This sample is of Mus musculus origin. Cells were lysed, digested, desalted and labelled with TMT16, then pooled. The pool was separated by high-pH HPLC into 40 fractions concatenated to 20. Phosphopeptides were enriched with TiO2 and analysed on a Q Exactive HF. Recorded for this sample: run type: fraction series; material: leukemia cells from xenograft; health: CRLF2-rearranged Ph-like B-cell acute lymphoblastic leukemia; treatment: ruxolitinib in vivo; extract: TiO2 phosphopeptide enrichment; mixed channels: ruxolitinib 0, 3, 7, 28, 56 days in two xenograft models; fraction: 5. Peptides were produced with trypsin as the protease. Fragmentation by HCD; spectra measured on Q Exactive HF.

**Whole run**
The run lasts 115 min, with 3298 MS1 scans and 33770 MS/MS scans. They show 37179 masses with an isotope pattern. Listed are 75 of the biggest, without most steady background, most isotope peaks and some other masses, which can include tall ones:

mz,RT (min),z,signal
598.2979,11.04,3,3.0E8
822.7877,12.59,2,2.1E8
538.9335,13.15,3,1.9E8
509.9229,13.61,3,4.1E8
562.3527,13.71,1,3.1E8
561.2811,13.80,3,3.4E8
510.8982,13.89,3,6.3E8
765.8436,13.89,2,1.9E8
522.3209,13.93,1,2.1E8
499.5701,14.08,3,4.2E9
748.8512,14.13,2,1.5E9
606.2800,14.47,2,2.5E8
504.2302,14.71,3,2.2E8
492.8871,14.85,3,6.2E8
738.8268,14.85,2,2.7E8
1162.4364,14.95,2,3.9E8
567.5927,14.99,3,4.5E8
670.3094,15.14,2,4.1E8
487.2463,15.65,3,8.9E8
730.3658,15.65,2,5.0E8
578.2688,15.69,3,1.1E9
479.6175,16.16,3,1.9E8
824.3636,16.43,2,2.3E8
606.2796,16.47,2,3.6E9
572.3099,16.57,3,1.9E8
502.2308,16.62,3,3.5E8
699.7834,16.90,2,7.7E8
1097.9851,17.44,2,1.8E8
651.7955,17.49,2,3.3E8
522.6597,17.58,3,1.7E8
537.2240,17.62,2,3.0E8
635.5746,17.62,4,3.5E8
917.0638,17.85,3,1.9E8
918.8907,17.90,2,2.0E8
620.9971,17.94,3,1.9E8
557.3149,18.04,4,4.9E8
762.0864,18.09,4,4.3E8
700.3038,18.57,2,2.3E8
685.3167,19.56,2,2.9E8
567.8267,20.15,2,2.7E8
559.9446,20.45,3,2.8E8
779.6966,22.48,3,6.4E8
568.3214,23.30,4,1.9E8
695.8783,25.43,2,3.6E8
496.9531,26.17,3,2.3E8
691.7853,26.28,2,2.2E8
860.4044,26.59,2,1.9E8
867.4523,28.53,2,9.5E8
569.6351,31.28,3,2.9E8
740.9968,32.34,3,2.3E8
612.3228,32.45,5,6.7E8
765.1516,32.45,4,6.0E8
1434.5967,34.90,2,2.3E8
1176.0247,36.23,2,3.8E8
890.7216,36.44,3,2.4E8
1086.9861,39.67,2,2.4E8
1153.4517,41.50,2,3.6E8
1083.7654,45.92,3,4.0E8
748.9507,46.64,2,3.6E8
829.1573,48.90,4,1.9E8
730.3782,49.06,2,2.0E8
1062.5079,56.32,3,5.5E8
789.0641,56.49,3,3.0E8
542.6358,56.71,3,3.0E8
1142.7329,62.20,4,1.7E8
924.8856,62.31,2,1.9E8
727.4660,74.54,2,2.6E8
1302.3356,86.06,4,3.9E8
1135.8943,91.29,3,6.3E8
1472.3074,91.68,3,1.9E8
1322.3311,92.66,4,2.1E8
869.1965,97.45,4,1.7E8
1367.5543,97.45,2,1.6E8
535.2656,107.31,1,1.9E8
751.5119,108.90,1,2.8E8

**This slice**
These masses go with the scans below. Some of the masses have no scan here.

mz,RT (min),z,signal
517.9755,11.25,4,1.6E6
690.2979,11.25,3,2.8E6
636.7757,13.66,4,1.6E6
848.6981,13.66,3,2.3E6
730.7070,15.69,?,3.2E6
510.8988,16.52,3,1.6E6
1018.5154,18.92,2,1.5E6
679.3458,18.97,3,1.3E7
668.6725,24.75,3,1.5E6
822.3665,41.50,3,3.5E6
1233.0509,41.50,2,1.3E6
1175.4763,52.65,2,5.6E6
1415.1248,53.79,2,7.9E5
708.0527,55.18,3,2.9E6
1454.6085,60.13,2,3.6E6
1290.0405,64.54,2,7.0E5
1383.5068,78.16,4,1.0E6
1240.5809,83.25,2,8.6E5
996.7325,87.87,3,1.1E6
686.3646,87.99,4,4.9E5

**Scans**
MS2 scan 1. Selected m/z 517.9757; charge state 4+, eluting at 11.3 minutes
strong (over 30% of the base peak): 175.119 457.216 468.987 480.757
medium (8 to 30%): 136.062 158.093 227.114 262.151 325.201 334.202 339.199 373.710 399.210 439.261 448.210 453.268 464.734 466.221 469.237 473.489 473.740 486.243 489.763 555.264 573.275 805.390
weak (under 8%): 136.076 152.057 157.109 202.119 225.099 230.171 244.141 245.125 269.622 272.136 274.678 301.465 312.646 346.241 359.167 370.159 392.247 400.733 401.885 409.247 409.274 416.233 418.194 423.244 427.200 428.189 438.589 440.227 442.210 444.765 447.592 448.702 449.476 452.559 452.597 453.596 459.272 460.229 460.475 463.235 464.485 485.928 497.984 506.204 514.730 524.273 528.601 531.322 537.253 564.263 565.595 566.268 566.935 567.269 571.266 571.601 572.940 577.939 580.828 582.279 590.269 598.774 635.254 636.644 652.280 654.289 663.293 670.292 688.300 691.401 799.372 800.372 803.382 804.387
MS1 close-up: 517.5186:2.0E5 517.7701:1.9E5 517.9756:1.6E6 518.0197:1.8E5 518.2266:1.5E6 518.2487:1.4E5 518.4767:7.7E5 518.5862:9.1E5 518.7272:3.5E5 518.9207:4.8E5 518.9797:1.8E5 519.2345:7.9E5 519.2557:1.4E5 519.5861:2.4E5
Proposed sequence: [+304.2071]-SRES[+79.9663]VDS[+79.9663]RDSSHSR
Confidence in the match: favoured, 75%
Other contenders: [+304.2071]-SRES[+79.9663]VDSRDS[+79.9663]SHSR [outside chance, 20%]
Assigned peaks (best match): 157.109 y1-H2O+ | 158.093 y1-NH3+ | 175.119 y1+ | 244.141 y2-H2O+ | 245.125 y2-NH3+ | 262.151 y2+ | 274.678 b2++ | 339.199 b3++ | 359.167 internal RDS | 373.710 b4-H3PO4++ | 392.247 b1+ | 399.210 y3+ | 423.244 b5-H3PO4++ | 457.216 y8-H3PO4++ | 480.757 b6-H3PO4++ | 486.243 y4+ | 506.204 y8++ | 514.730 y9-H3PO4++ | 531.322 b2-NH3+ | 555.264 y5-H2O+ | 573.275 y5+ | 670.292 y6-H2O+ | 688.300 y6+

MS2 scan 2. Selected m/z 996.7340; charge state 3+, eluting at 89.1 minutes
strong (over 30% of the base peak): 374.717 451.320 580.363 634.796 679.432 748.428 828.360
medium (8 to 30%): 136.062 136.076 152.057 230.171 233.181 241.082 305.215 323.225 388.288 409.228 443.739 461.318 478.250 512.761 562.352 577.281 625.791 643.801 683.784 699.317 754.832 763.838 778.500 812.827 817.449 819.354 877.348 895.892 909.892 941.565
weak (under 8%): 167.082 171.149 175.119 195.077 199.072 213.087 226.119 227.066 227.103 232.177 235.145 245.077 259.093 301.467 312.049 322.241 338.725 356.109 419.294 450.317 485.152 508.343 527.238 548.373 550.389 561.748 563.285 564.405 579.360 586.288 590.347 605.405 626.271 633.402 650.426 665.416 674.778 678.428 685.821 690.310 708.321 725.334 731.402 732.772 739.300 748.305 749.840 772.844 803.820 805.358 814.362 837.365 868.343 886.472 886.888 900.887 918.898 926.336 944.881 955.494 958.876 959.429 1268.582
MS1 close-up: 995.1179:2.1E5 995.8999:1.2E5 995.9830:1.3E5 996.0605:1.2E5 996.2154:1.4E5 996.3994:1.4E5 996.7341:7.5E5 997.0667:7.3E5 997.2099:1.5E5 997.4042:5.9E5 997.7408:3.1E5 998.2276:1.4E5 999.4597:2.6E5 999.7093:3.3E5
Proposed sequence: [+304.2071]-RTADS[+79.9663]S[+79.9663]S[+79.9663]S[+79.9663]EDEEEYVVEK[+304.2071]
Confidence in the match: probable, 90%
Assigned peaks: 136.076 imm Y | 305.215 intact tag | 374.717 b4++ | 409.228 b5-H3PO4++ | 451.320 y1+ | 461.318 b1+ | 562.352 y2-H2O+ | 580.363 y2+ | 605.405 a3+ | 633.402 b3+ | 679.432 y3+ | 731.402 b4-NH3+ | 748.428 b4+ | 778.500 y4+ | 817.449 b5-H3PO4+ | 941.565 y5+ | 944.881 y12-H2O++

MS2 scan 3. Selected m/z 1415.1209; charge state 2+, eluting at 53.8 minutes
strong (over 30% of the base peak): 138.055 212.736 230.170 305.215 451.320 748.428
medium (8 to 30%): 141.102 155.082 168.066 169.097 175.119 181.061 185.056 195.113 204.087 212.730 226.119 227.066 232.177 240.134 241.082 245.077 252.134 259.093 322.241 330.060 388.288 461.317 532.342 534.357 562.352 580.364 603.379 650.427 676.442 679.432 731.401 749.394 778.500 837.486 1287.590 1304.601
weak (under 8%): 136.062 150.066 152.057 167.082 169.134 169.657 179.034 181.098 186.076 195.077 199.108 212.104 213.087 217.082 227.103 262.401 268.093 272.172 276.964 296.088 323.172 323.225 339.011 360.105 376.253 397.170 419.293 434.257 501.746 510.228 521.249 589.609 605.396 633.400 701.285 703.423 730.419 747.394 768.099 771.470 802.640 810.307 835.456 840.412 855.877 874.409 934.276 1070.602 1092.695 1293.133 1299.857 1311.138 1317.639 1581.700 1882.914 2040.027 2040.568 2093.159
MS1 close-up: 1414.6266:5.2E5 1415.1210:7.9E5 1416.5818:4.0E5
Proposed sequence: [+304.2071]-RTADSS[+79.9663]S[+79.9663]SEDEEEYVVEK[+304.2071] via the M+1 peak
Confidence in the match: outside chance, 30%
Other contenders: [+304.2071]-RTADSS[+79.9663]SS[+79.9663]EDEEEYVVEK[+304.2071] via the M+1 peak [outside chance, 25%]; [+304.2071]-RTADSSS[+79.9663]S[+79.9663]EDEEEYVVEK[+304.2071] via the M+1 peak [outside chance, 20%]
Assigned peaks (best match): 305.215 intact tag | 451.320 y1+ | 461.317 b1+ | 562.352 y2-H2O+ | 580.364 y2+ | 633.400 b3+ | 679.432 y3+ | 730.419 b4-H2O+ | 731.401 b4-NH3+ | 748.428 b4+ | 778.500 y4+ | 835.456 b5+ | 1070.602 y6+

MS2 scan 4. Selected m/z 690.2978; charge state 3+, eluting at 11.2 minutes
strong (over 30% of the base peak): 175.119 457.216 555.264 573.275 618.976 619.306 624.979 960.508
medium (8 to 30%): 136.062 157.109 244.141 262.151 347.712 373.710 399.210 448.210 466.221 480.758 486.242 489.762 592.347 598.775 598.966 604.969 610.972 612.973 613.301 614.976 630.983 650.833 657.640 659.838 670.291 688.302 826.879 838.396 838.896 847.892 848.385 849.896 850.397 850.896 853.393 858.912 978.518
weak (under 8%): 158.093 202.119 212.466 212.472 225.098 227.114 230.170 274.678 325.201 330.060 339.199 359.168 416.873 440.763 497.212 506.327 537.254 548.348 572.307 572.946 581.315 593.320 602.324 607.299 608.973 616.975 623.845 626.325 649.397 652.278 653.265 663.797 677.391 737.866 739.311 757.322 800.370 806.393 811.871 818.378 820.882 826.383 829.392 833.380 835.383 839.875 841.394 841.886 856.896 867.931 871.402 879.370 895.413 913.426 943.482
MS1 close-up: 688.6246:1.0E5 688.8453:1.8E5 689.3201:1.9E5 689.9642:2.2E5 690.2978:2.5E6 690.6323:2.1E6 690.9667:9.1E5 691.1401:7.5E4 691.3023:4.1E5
Proposed sequence: [+304.2071]-SRES[+79.9663]VDSRDS[+79.9663]SHSR
Confidence in the match: favoured, 70%
Other contenders: [+304.2071]-SRES[+79.9663]VDS[+79.9663]RDSSHSR [outside chance, 25%]
Assigned peaks (best match): 157.109 y1-H2O+ | 158.093 y1-NH3+ | 175.119 y1+ | 244.141 y2-H2O+ | 262.151 y2+ | 274.678 b2++ | 339.199 b3++ | 359.168 internal DSR | 373.710 b4-H3PO4++ | 399.210 y3+ | 457.216 y8-H3PO4++ | 480.758 b6-H3PO4++ | 486.242 y4+ | 548.348 b2+ | 555.264 y5-H3PO4+ | 602.324 b8-H3PO4++ | 649.397 a3+ | 657.640 precursor-H3PO4+++ | 659.838 b9-H3PO4++ | 670.291 y6-H3PO4+ | 677.391 b3+ | 826.383 b4-H2O+ | 913.426 y8-H3PO4+ | 960.508 b6-H3PO4+

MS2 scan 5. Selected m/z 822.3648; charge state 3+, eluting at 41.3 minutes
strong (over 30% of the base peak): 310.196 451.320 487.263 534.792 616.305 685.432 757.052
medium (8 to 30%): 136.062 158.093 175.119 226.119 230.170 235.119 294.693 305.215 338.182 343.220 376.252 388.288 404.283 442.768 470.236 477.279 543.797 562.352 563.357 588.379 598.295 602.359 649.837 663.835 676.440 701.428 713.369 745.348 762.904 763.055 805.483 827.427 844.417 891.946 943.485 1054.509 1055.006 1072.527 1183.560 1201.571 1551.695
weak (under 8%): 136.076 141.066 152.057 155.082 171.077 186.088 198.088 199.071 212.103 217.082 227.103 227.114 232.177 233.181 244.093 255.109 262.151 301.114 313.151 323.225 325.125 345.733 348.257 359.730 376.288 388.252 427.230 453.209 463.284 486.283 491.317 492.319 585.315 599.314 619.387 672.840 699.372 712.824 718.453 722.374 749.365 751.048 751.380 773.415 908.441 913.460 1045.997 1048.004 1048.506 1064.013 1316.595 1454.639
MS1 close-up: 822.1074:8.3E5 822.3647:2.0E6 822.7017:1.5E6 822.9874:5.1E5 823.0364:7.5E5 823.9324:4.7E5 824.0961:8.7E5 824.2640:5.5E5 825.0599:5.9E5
Proposed sequence: [+304.2071]-ASRVPS[+79.9663]S[+79.9663]DEEVVEEPQSR
Confidence in the match: probable, 90%
Assigned peaks: 158.093 y1-NH3+ | 175.119 y1+ | 262.151 y2+ | 305.215 intact tag | 310.196 b3++ | 313.151 internal PQS | 348.257 a1+ | 359.730 b4++ | 376.252 b1+ | 442.768 b6-H3PO4++ | 463.284 b2+ | 470.236 y4-NH3+ | 487.263 y4+ | 598.295 y5-H2O+ | 602.359 b3-NH3+ | 616.305 y5+ | 619.387 b3+ | 701.428 b4-NH3+ | 712.824 b10-H3PO4++ | 718.453 b4+ | 745.348 y6+ | 844.417 y7+ | 943.485 y8+ | 1054.509 y9-H2O+ | 1072.527 y9+ | 1183.560 y10-H2O+ | 1201.571 y10+ | 1316.595 y11+

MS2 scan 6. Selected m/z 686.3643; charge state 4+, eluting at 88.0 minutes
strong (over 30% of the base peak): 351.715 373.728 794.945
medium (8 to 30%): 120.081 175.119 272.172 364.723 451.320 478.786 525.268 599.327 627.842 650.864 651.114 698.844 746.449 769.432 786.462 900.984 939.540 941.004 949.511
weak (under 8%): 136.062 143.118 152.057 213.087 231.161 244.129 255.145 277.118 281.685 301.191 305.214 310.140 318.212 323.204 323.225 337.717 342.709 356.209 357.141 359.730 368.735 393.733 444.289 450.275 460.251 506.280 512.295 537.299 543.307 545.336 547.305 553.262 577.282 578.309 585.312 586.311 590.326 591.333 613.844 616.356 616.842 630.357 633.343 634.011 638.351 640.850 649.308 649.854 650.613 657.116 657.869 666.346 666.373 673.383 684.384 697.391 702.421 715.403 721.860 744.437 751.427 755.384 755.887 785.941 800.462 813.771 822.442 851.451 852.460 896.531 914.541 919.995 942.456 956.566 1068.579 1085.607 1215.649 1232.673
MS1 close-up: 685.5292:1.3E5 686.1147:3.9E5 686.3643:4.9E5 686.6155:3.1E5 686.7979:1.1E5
Proposed sequence: [+304.2071]-RTTT[+79.9663]PPDSGVLFEGLGISTRPR via the M+1 peak
Confidence in the match: favoured, 70%
Other contenders: [+304.2071]-RTT[+79.9663]TPPDSGVLFEGLGISTRPR via the M+1 peak [outside chance, 25%]
Assigned peaks (best match): 120.081 imm F | 175.119 y1+ | 213.087 internal PD | 231.161 b1++ | 244.129 internal SGV | 255.145 y2-NH3+ | 272.172 y2+ | 277.118 internal FE | 281.685 b2++ | 305.214 intact tag | 310.140 internal PPD | 323.204 b3-H2O++ | 357.141 internal PDSG | 373.728 b4-H3PO4++ | 393.733 y7++ | 450.275 y8++ | 478.786 y9++ | 512.295 y4-NH3+ | 543.307 y10++ | 545.336 b2-NH3+ | 553.262 internal PPDSGV | 577.282 b7++ | 599.327 y5-NH3+ | 616.356 y5+ | 616.842 y11++ | 633.343 y18+++ | 649.308 b9++ | 649.854 b10-H3PO4++ | 673.383 y12++ | 698.844 b10++ | 746.449 b4-H3PO4+ | 751.427 y14++ | 755.384 b11++ | 755.887 b11++ 13C | 769.432 y7-NH3+ | 785.941 y15-H2O++ | 786.462 y7+ | 794.945 y15++ | 852.460 y16++ | 900.984 y17++ | 939.540 y9-NH3+ | 941.004 y18-NH3++ | 949.511 y18++ | 956.566 y9+ | 1068.579 y10-NH3+ | 1085.607 y10+ | 1215.649 y11-NH3+ | 1232.673 y11+

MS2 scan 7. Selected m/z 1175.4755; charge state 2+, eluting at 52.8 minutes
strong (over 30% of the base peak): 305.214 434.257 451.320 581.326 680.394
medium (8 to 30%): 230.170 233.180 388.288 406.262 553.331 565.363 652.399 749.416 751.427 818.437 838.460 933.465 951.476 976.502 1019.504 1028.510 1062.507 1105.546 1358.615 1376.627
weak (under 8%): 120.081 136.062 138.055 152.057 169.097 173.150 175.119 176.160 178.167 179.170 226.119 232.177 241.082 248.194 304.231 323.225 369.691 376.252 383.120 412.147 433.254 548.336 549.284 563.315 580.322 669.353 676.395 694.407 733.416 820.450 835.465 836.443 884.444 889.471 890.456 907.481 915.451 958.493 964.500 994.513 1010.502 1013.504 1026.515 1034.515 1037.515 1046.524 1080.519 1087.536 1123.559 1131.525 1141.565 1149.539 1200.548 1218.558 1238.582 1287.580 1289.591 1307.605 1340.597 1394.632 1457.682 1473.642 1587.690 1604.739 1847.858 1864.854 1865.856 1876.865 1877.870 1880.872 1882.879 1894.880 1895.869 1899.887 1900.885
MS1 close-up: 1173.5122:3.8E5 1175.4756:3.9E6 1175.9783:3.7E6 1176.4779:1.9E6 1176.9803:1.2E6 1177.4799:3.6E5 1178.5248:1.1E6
Proposed sequence: [+304.2071]-EFVS[+79.9663]S[+79.9663]DESS[+79.9663]SGENK[+304.2071]
Confidence in the match: favoured, 65%
Other contenders: [+304.2071]-EFVS[+79.9663]SDES[+79.9663]S[+79.9663]SGENK[+304.2071] [outside chance, 10%]; [+304.2071]-EFVSS[+79.9663]DES[+79.9663]S[+79.9663]SGENK[+304.2071] [outside chance, 10%]; [+304.2071]-EFVS[+79.9663]S[+79.9663]DES[+79.9663]SSGENK[+304.2071] [outside chance, 10%]
Assigned peaks (best match): 120.081 imm F | 305.214 intact tag | 406.262 a1+ | 434.257 b1+ | 451.320 y1+ | 548.336 y2-NH3+ | 553.331 a2+ | 563.315 b2-H2O+ | 565.363 y2+ | 581.326 b2+ | 652.399 a3+ | 676.395 y3-H2O+ | 680.394 b3+ | 694.407 y3+ | 733.416 y4-H2O+ | 749.416 b4-H3PO4+ | 751.427 y4+ | 820.450 y5-H2O+ | 838.460 y5+ | 907.481 y6-H3PO4+ | 994.513 y7-H3PO4+ | 1123.559 y8-H3PO4+ | 1238.582 y9-H3PO4+

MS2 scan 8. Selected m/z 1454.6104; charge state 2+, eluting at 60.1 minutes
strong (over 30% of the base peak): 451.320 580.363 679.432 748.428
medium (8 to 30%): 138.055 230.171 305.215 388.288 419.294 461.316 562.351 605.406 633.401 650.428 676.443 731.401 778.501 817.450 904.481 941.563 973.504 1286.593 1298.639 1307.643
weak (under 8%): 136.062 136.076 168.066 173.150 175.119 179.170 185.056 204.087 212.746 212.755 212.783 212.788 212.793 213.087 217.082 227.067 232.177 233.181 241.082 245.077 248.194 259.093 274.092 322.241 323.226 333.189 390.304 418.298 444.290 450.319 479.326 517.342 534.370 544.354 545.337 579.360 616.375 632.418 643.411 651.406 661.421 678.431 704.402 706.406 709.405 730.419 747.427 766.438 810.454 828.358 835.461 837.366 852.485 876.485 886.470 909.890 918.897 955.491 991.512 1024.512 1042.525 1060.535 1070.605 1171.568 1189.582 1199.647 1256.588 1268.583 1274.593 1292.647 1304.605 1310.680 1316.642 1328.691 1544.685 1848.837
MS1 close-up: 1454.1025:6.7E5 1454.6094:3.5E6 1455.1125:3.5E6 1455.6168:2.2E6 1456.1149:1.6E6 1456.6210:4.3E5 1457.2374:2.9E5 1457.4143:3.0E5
Compared with scan 2, this peptide measures about 79.97 Da lighter. Shared peaks include scan 2's b1+, b3+, b4+, y1+, y2+, y3+, y4+ and y5+.
Proposed sequence: [+304.2071]-RTADSS[+79.9663]S[+79.9663]S[+79.9663]EDEEEYVVEK[+304.2071]
Confidence in the match: favoured, 70%
Assigned peaks: 136.076 imm Y | 217.082 internal ED-CO | 227.067 internal ED-H2O | 241.082 internal EE-H2O | 245.077 internal ED | 259.093 internal EE | 305.215 intact tag | 451.320 y1+ | 461.316 b1+ | 534.370 a2+ | 544.354 b2-H2O+ | 545.337 b2-NH3+ | 562.351 y2-H2O+ | 580.363 y2+ | 605.406 a3+ | 616.375 b3-NH3+ | 633.401 b3+ | 661.421 y3-H2O+ | 679.432 y3+ | 730.419 b4-H2O+ | 731.401 b4-NH3+ | 748.428 b4+ | 778.501 y4+ | 817.450 b5-H2O+ | 835.461 b5+ | 904.481 b6-H3PO4+ | 941.563 y5+ | 1070.605 y6+ | 1199.647 y7+ | 1310.680 y8-H2O+ | 1328.691 y8+

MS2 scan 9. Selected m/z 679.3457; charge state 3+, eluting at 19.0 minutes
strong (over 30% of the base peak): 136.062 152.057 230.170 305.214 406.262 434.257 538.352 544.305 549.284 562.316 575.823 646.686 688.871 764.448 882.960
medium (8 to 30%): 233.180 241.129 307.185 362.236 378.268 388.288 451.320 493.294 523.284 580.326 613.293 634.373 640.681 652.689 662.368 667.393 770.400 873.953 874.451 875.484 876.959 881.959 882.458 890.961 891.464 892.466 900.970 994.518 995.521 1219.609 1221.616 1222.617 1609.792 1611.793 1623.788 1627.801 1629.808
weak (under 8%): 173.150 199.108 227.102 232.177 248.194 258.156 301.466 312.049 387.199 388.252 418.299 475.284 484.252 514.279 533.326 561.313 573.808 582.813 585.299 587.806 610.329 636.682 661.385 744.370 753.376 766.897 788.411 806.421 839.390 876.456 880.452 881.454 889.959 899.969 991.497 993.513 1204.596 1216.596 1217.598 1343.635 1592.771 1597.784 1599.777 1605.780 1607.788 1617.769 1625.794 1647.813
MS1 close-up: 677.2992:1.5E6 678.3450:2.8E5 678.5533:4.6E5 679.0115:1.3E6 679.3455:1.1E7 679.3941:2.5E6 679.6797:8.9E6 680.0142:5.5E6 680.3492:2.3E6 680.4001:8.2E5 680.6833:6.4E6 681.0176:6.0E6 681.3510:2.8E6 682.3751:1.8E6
Proposed sequence: [+304.2071]-TSS[+79.9663]PETREPESK[+304.2071]
Confidence in the match: secure, 98%
Assigned peaks: 305.214 intact tag | 378.268 a1+ | 387.199 internal ETR | 406.262 b1+ | 451.320 y1+ | 475.284 b2-H2O+ | 484.252 internal PETR | 493.294 b2+ | 523.284 b7-H3PO4++ | 538.352 y2+ | 562.316 b3-H3PO4+ | 575.823 y7++ | 587.806 b8-H3PO4++ | 613.293 internal PETRE | 646.686 precursor-H3PO4+++ | 667.393 y3+ | 688.871 y9++ | 744.370 b11-H3PO4++ | 764.448 y4+ | 766.897 y11-H3PO4++ | 788.411 b5-H3PO4+ | 875.484 y5-H2O+ | 876.456 y5-NH3+

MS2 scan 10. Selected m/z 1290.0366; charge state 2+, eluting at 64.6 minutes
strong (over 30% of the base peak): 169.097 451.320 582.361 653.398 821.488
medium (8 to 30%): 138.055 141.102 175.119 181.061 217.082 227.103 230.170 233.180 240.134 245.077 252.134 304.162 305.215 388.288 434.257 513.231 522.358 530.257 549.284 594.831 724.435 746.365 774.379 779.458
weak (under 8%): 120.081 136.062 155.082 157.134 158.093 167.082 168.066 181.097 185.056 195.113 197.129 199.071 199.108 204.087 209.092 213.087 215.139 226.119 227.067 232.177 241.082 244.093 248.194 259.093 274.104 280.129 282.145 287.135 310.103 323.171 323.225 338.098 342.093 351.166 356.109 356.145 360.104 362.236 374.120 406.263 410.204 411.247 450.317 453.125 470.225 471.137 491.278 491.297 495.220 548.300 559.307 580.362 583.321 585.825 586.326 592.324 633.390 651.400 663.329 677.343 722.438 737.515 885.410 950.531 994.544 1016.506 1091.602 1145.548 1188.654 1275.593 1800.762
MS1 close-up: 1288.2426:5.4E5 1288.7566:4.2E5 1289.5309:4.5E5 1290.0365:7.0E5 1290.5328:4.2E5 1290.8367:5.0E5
Proposed sequence: [+304.2071]-EDNS[+79.9663]SEEEEEIEPFPEER via the M+1 peak
Confidence in the match: uncertain, 50%
Other contenders: [+304.2071]-EDNSS[+79.9663]EEEEEIEPFPEER via the M+1 peak [uncertain, 40%]
Assigned peaks (best match): 120.081 imm F | 158.093 y1-NH3+ | 175.119 y1+ | 287.135 y2-NH3+ | 304.162 y2+ | 305.215 intact tag | 406.263 a1+ | 434.257 b1+ | 513.231 y4-NH3+ | 530.257 y4+ | 549.284 b2+ | 663.329 b3+ | 774.379 y6+ | 885.410 y7-H2O+ | 1016.506 y8+ | 1145.548 y9+

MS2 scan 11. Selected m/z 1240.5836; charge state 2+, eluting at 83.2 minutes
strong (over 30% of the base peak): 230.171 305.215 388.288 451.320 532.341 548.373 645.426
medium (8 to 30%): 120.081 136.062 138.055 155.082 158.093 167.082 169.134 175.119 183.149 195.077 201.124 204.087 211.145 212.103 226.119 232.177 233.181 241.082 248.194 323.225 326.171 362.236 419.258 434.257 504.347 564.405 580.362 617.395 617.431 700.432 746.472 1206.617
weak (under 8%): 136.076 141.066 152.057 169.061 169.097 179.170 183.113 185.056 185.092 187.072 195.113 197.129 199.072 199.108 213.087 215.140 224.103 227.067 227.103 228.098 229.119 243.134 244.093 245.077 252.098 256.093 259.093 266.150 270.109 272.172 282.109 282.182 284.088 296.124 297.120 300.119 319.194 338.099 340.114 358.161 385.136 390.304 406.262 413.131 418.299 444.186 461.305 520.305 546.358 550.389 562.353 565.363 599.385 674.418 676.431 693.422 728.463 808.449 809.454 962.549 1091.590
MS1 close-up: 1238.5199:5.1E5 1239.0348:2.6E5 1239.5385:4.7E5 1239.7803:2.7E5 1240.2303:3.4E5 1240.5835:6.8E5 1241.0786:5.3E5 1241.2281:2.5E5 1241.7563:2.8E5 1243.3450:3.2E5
Proposed sequence: [+304.2071]-GGLLTSEEDS[+79.9663]GFSTS[+79.9663]PK[+304.2071]
Confidence in the match: uncertain, 40%
Other contenders: [+304.2071]-GGLLTSEEDSGFS[+79.9663]TS[+79.9663]PK[+304.2071] [outside chance, 30%]; [+304.2071]-GGLLTSEEDSGFST[+79.9663]S[+79.9663]PK[+304.2071] [outside chance, 20%]
Assigned peaks (best match): 120.081 imm F | 305.215 intact tag | 362.236 b1+ | 419.258 b2+ | 451.320 y1+ | 504.347 a3+ | 532.341 b3+ | 548.373 y2+ | 617.395 y3-H3PO4+ | 617.431 a4+ | 645.426 b4+ | 728.463 b5-H2O+ | 746.472 b5+ | 962.549 b7+ | 1091.590 b8+ | 1206.617 b9+

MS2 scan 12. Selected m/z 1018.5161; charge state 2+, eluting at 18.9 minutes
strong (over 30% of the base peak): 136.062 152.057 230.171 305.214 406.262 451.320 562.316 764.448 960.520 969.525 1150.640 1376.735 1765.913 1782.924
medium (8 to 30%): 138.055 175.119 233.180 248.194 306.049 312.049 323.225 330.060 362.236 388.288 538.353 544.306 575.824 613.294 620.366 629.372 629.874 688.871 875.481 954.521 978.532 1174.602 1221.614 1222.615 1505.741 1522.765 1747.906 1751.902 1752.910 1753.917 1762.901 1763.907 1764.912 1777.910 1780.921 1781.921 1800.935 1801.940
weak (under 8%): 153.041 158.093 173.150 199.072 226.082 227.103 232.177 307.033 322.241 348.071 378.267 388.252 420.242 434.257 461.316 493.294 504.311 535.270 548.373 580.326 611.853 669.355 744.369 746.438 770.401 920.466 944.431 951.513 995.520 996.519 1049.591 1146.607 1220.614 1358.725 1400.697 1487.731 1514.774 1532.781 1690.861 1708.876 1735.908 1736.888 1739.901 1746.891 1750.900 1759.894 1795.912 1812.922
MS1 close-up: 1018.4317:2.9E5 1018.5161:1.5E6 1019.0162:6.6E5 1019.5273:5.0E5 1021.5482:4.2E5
Same neutral mass as scan 9, at another charge and at about the same time. Shared peaks include scan 9's b1+, b2+, y1+, y2+, y4+, y7++ and y9++.
Proposed sequence: [+304.2071]-TSS[+79.9663]PETREPESK[+304.2071]
Confidence in the match: secure, 99%
Assigned peaks: 305.214 intact tag | 378.267 a1+ | 406.262 b1+ | 451.320 y1+ | 493.294 b2+ | 538.353 y2+ | 562.316 b3-H3PO4+ | 575.824 y7++ | 613.294 internal PETRE | 688.871 y9++ | 744.369 b11-H3PO4++ | 746.438 y4-H2O+ | 764.448 y4+ | 875.481 y5-H2O+ | 969.525 precursor-H3PO4++ | 1049.591 y6+ | 1150.640 y7+ | 1174.602 b8-H3PO4+ | 1358.725 y9-H2O+ | 1376.735 y9+ | 1400.697 b10-H3PO4+ | 1487.731 b11-H3PO4+ | 1532.781 y11-H3PO4+

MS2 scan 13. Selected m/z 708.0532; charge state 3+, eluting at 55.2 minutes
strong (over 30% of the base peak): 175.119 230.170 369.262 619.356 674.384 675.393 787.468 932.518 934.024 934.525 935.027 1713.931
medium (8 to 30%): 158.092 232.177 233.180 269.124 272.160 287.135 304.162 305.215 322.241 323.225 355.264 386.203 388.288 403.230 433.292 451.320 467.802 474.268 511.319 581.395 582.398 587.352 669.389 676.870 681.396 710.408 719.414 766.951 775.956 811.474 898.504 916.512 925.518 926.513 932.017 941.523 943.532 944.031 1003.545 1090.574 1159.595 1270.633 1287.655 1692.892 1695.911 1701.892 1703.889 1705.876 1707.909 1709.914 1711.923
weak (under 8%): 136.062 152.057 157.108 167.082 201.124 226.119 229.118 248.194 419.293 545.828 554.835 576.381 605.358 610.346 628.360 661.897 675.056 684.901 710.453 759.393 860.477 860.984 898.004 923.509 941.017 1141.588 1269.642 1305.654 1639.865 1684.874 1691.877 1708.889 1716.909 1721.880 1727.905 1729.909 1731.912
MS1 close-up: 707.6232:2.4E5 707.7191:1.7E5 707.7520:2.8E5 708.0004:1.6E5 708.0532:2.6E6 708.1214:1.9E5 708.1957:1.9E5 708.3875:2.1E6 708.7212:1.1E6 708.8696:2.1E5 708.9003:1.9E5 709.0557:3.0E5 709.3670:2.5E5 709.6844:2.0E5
Proposed sequence: [+304.2071]-K[+304.2071]QS[+79.9663]SSEISLAVER
Confidence in the match: secure, 99%
Assigned peaks: 157.108 y1-H2O+ | 158.092 y1-NH3+ | 175.119 y1+ | 201.124 internal IS | 229.118 internal VE | 272.160 internal SLA | 287.135 y2-NH3+ | 304.162 y2+ | 305.215 intact tag | 369.262 b1++ | 386.203 y3-NH3+ | 403.230 y3+ | 433.292 b2++ | 467.802 b3-H3PO4++ | 474.268 y4+ | 511.319 b4-H3PO4++ | 554.835 b5-H3PO4++ | 587.352 y5+ | 619.356 b6-H3PO4++ | 674.384 y6+ | 675.393 precursor-H3PO4+++ | 719.414 b8-H3PO4++ | 759.393 b8-H2O++ | 775.956 b9-H3PO4++ | 787.468 y7+ | 811.474 b10-H3PO4++ | 898.504 y8-H2O+ | 916.512 y8+ | 1003.545 y9+ | 1090.574 y10+ | 1159.595 y11-H3PO4+ | 1287.655 y12-H3PO4+

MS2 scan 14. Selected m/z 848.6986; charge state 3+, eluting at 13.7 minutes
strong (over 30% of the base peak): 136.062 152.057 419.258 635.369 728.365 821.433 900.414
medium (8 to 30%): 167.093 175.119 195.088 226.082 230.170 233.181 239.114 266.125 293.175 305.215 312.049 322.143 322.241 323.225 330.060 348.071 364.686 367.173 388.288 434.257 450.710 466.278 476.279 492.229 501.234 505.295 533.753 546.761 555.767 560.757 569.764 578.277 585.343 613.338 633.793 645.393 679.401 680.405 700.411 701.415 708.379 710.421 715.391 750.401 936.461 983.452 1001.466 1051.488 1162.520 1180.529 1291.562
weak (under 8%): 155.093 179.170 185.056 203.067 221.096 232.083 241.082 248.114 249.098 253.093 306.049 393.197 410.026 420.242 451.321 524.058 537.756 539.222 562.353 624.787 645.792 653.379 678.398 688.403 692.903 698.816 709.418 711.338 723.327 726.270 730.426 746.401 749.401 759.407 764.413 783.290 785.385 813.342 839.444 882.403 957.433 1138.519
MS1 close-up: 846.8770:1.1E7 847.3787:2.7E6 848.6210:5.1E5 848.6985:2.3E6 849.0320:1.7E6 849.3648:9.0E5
Proposed sequence: [+304.2071]-NGHDGDTHQEDDGEK[+304.2071]S[+79.9663]D
Confidence in the match: secure, 99%
Assigned peaks: 167.093 internal GH-CO | 195.088 internal GH | 203.067 y2-H3PO4+ | 239.114 internal TH | 253.093 internal HD | 266.125 internal HQ | 305.215 intact tag | 364.686 b4++ | 367.173 y3++ | 393.197 b5++ | 419.258 b1+ | 450.710 b6++ | 476.279 b2+ | 492.229 b7-H2O++ | 501.234 b7++ | 560.757 b8-H2O++ | 562.353 internal EK[+304.2071] | 569.764 b8++ | 585.343 a3+ | 613.338 b3+ | 624.787 b9-H2O++ | 633.793 b9++ | 635.369 y3-H3PO4+ | 711.338 b4-NH3+ | 723.327 y10-H3PO4++ | 728.365 b4+ | 764.413 y4-H3PO4+ | 785.385 b5+ | 813.342 b12++ | 821.433 y5-H3PO4+ | 882.403 b6-H2O+ | 900.414 b6+ | 936.461 y6-H3PO4+ | 983.452 b7-H2O+ | 1001.466 b7+ | 1051.488 y7-H3PO4+ | 1138.519 b8+ | 1180.529 y8-H3PO4+

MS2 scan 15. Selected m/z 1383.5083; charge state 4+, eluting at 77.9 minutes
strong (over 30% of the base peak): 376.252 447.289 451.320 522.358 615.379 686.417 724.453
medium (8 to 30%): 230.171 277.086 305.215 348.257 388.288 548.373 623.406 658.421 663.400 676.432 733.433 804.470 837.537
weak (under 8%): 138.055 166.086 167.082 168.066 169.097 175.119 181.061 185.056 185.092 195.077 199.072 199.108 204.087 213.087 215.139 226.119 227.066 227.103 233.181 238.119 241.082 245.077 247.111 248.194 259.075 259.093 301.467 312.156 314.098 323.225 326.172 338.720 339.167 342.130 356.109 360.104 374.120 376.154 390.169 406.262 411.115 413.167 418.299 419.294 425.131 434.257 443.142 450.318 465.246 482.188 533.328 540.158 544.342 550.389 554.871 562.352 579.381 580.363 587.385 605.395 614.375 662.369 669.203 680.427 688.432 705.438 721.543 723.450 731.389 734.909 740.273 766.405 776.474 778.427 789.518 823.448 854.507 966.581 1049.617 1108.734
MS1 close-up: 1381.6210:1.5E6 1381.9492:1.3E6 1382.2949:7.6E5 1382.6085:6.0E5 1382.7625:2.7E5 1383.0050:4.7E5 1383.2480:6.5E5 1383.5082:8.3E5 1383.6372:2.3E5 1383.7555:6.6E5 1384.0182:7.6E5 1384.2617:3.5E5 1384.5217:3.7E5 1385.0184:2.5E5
Proposed sequence: no reliable match

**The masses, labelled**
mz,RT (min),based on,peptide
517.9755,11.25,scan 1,[+304.2071]-SRES[+79.9663]VDS[+79.9663]RDSSHSR (site uncertain)
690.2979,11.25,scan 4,[+304.2071]-SRES[+79.9663]VDSRDS[+79.9663]SHSR (site uncertain)
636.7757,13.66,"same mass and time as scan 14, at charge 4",[+304.2071]-NGHDGDTHQEDDGEK[+304.2071]S[+79.9663]D
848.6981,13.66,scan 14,[+304.2071]-NGHDGDTHQEDDGEK[+304.2071]S[+79.9663]D
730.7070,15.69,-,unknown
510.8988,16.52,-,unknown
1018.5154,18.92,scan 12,[+304.2071]-TSS[+79.9663]PETREPESK[+304.2071]
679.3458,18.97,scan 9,[+304.2071]-TSS[+79.9663]PETREPESK[+304.2071]
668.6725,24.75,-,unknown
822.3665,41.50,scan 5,[+304.2071]-ASRVPS[+79.9663]S[+79.9663]DEEVVEEPQSR
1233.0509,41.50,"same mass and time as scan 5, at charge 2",[+304.2071]-ASRVPS[+79.9663]S[+79.9663]DEEVVEEPQSR
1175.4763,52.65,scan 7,[+304.2071]-EFVS[+79.9663]S[+79.9663]DESS[+79.9663]SGENK[+304.2071] (site uncertain)
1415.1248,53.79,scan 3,[+304.2071]-RTADSS[+79.9663]S[+79.9663]SEDEEEYVVEK[+304.2071] via the M+1 peak (only a guess)
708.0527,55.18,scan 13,[+304.2071]-K[+304.2071]QS[+79.9663]SSEISLAVER
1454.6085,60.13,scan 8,[+304.2071]-RTADSS[+79.9663]S[+79.9663]S[+79.9663]EDEEEYVVEK[+304.2071] (uncertain)
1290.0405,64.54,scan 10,[+304.2071]-EDNS[+79.9663]SEEEEEIEPFPEER via the M+1 peak (site uncertain)
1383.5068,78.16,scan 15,unknown
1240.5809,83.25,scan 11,[+304.2071]-GGLLTSEEDS[+79.9663]GFSTS[+79.9663]PK[+304.2071] (site uncertain)
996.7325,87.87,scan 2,[+304.2071]-RTADS[+79.9663]S[+79.9663]S[+79.9663]S[+79.9663]EDEEEYVVEK[+304.2071]
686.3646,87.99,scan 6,[+304.2071]-RTTT[+79.9663]PPDSGVLFEGLGISTRPR via the M+1 peak (site uncertain)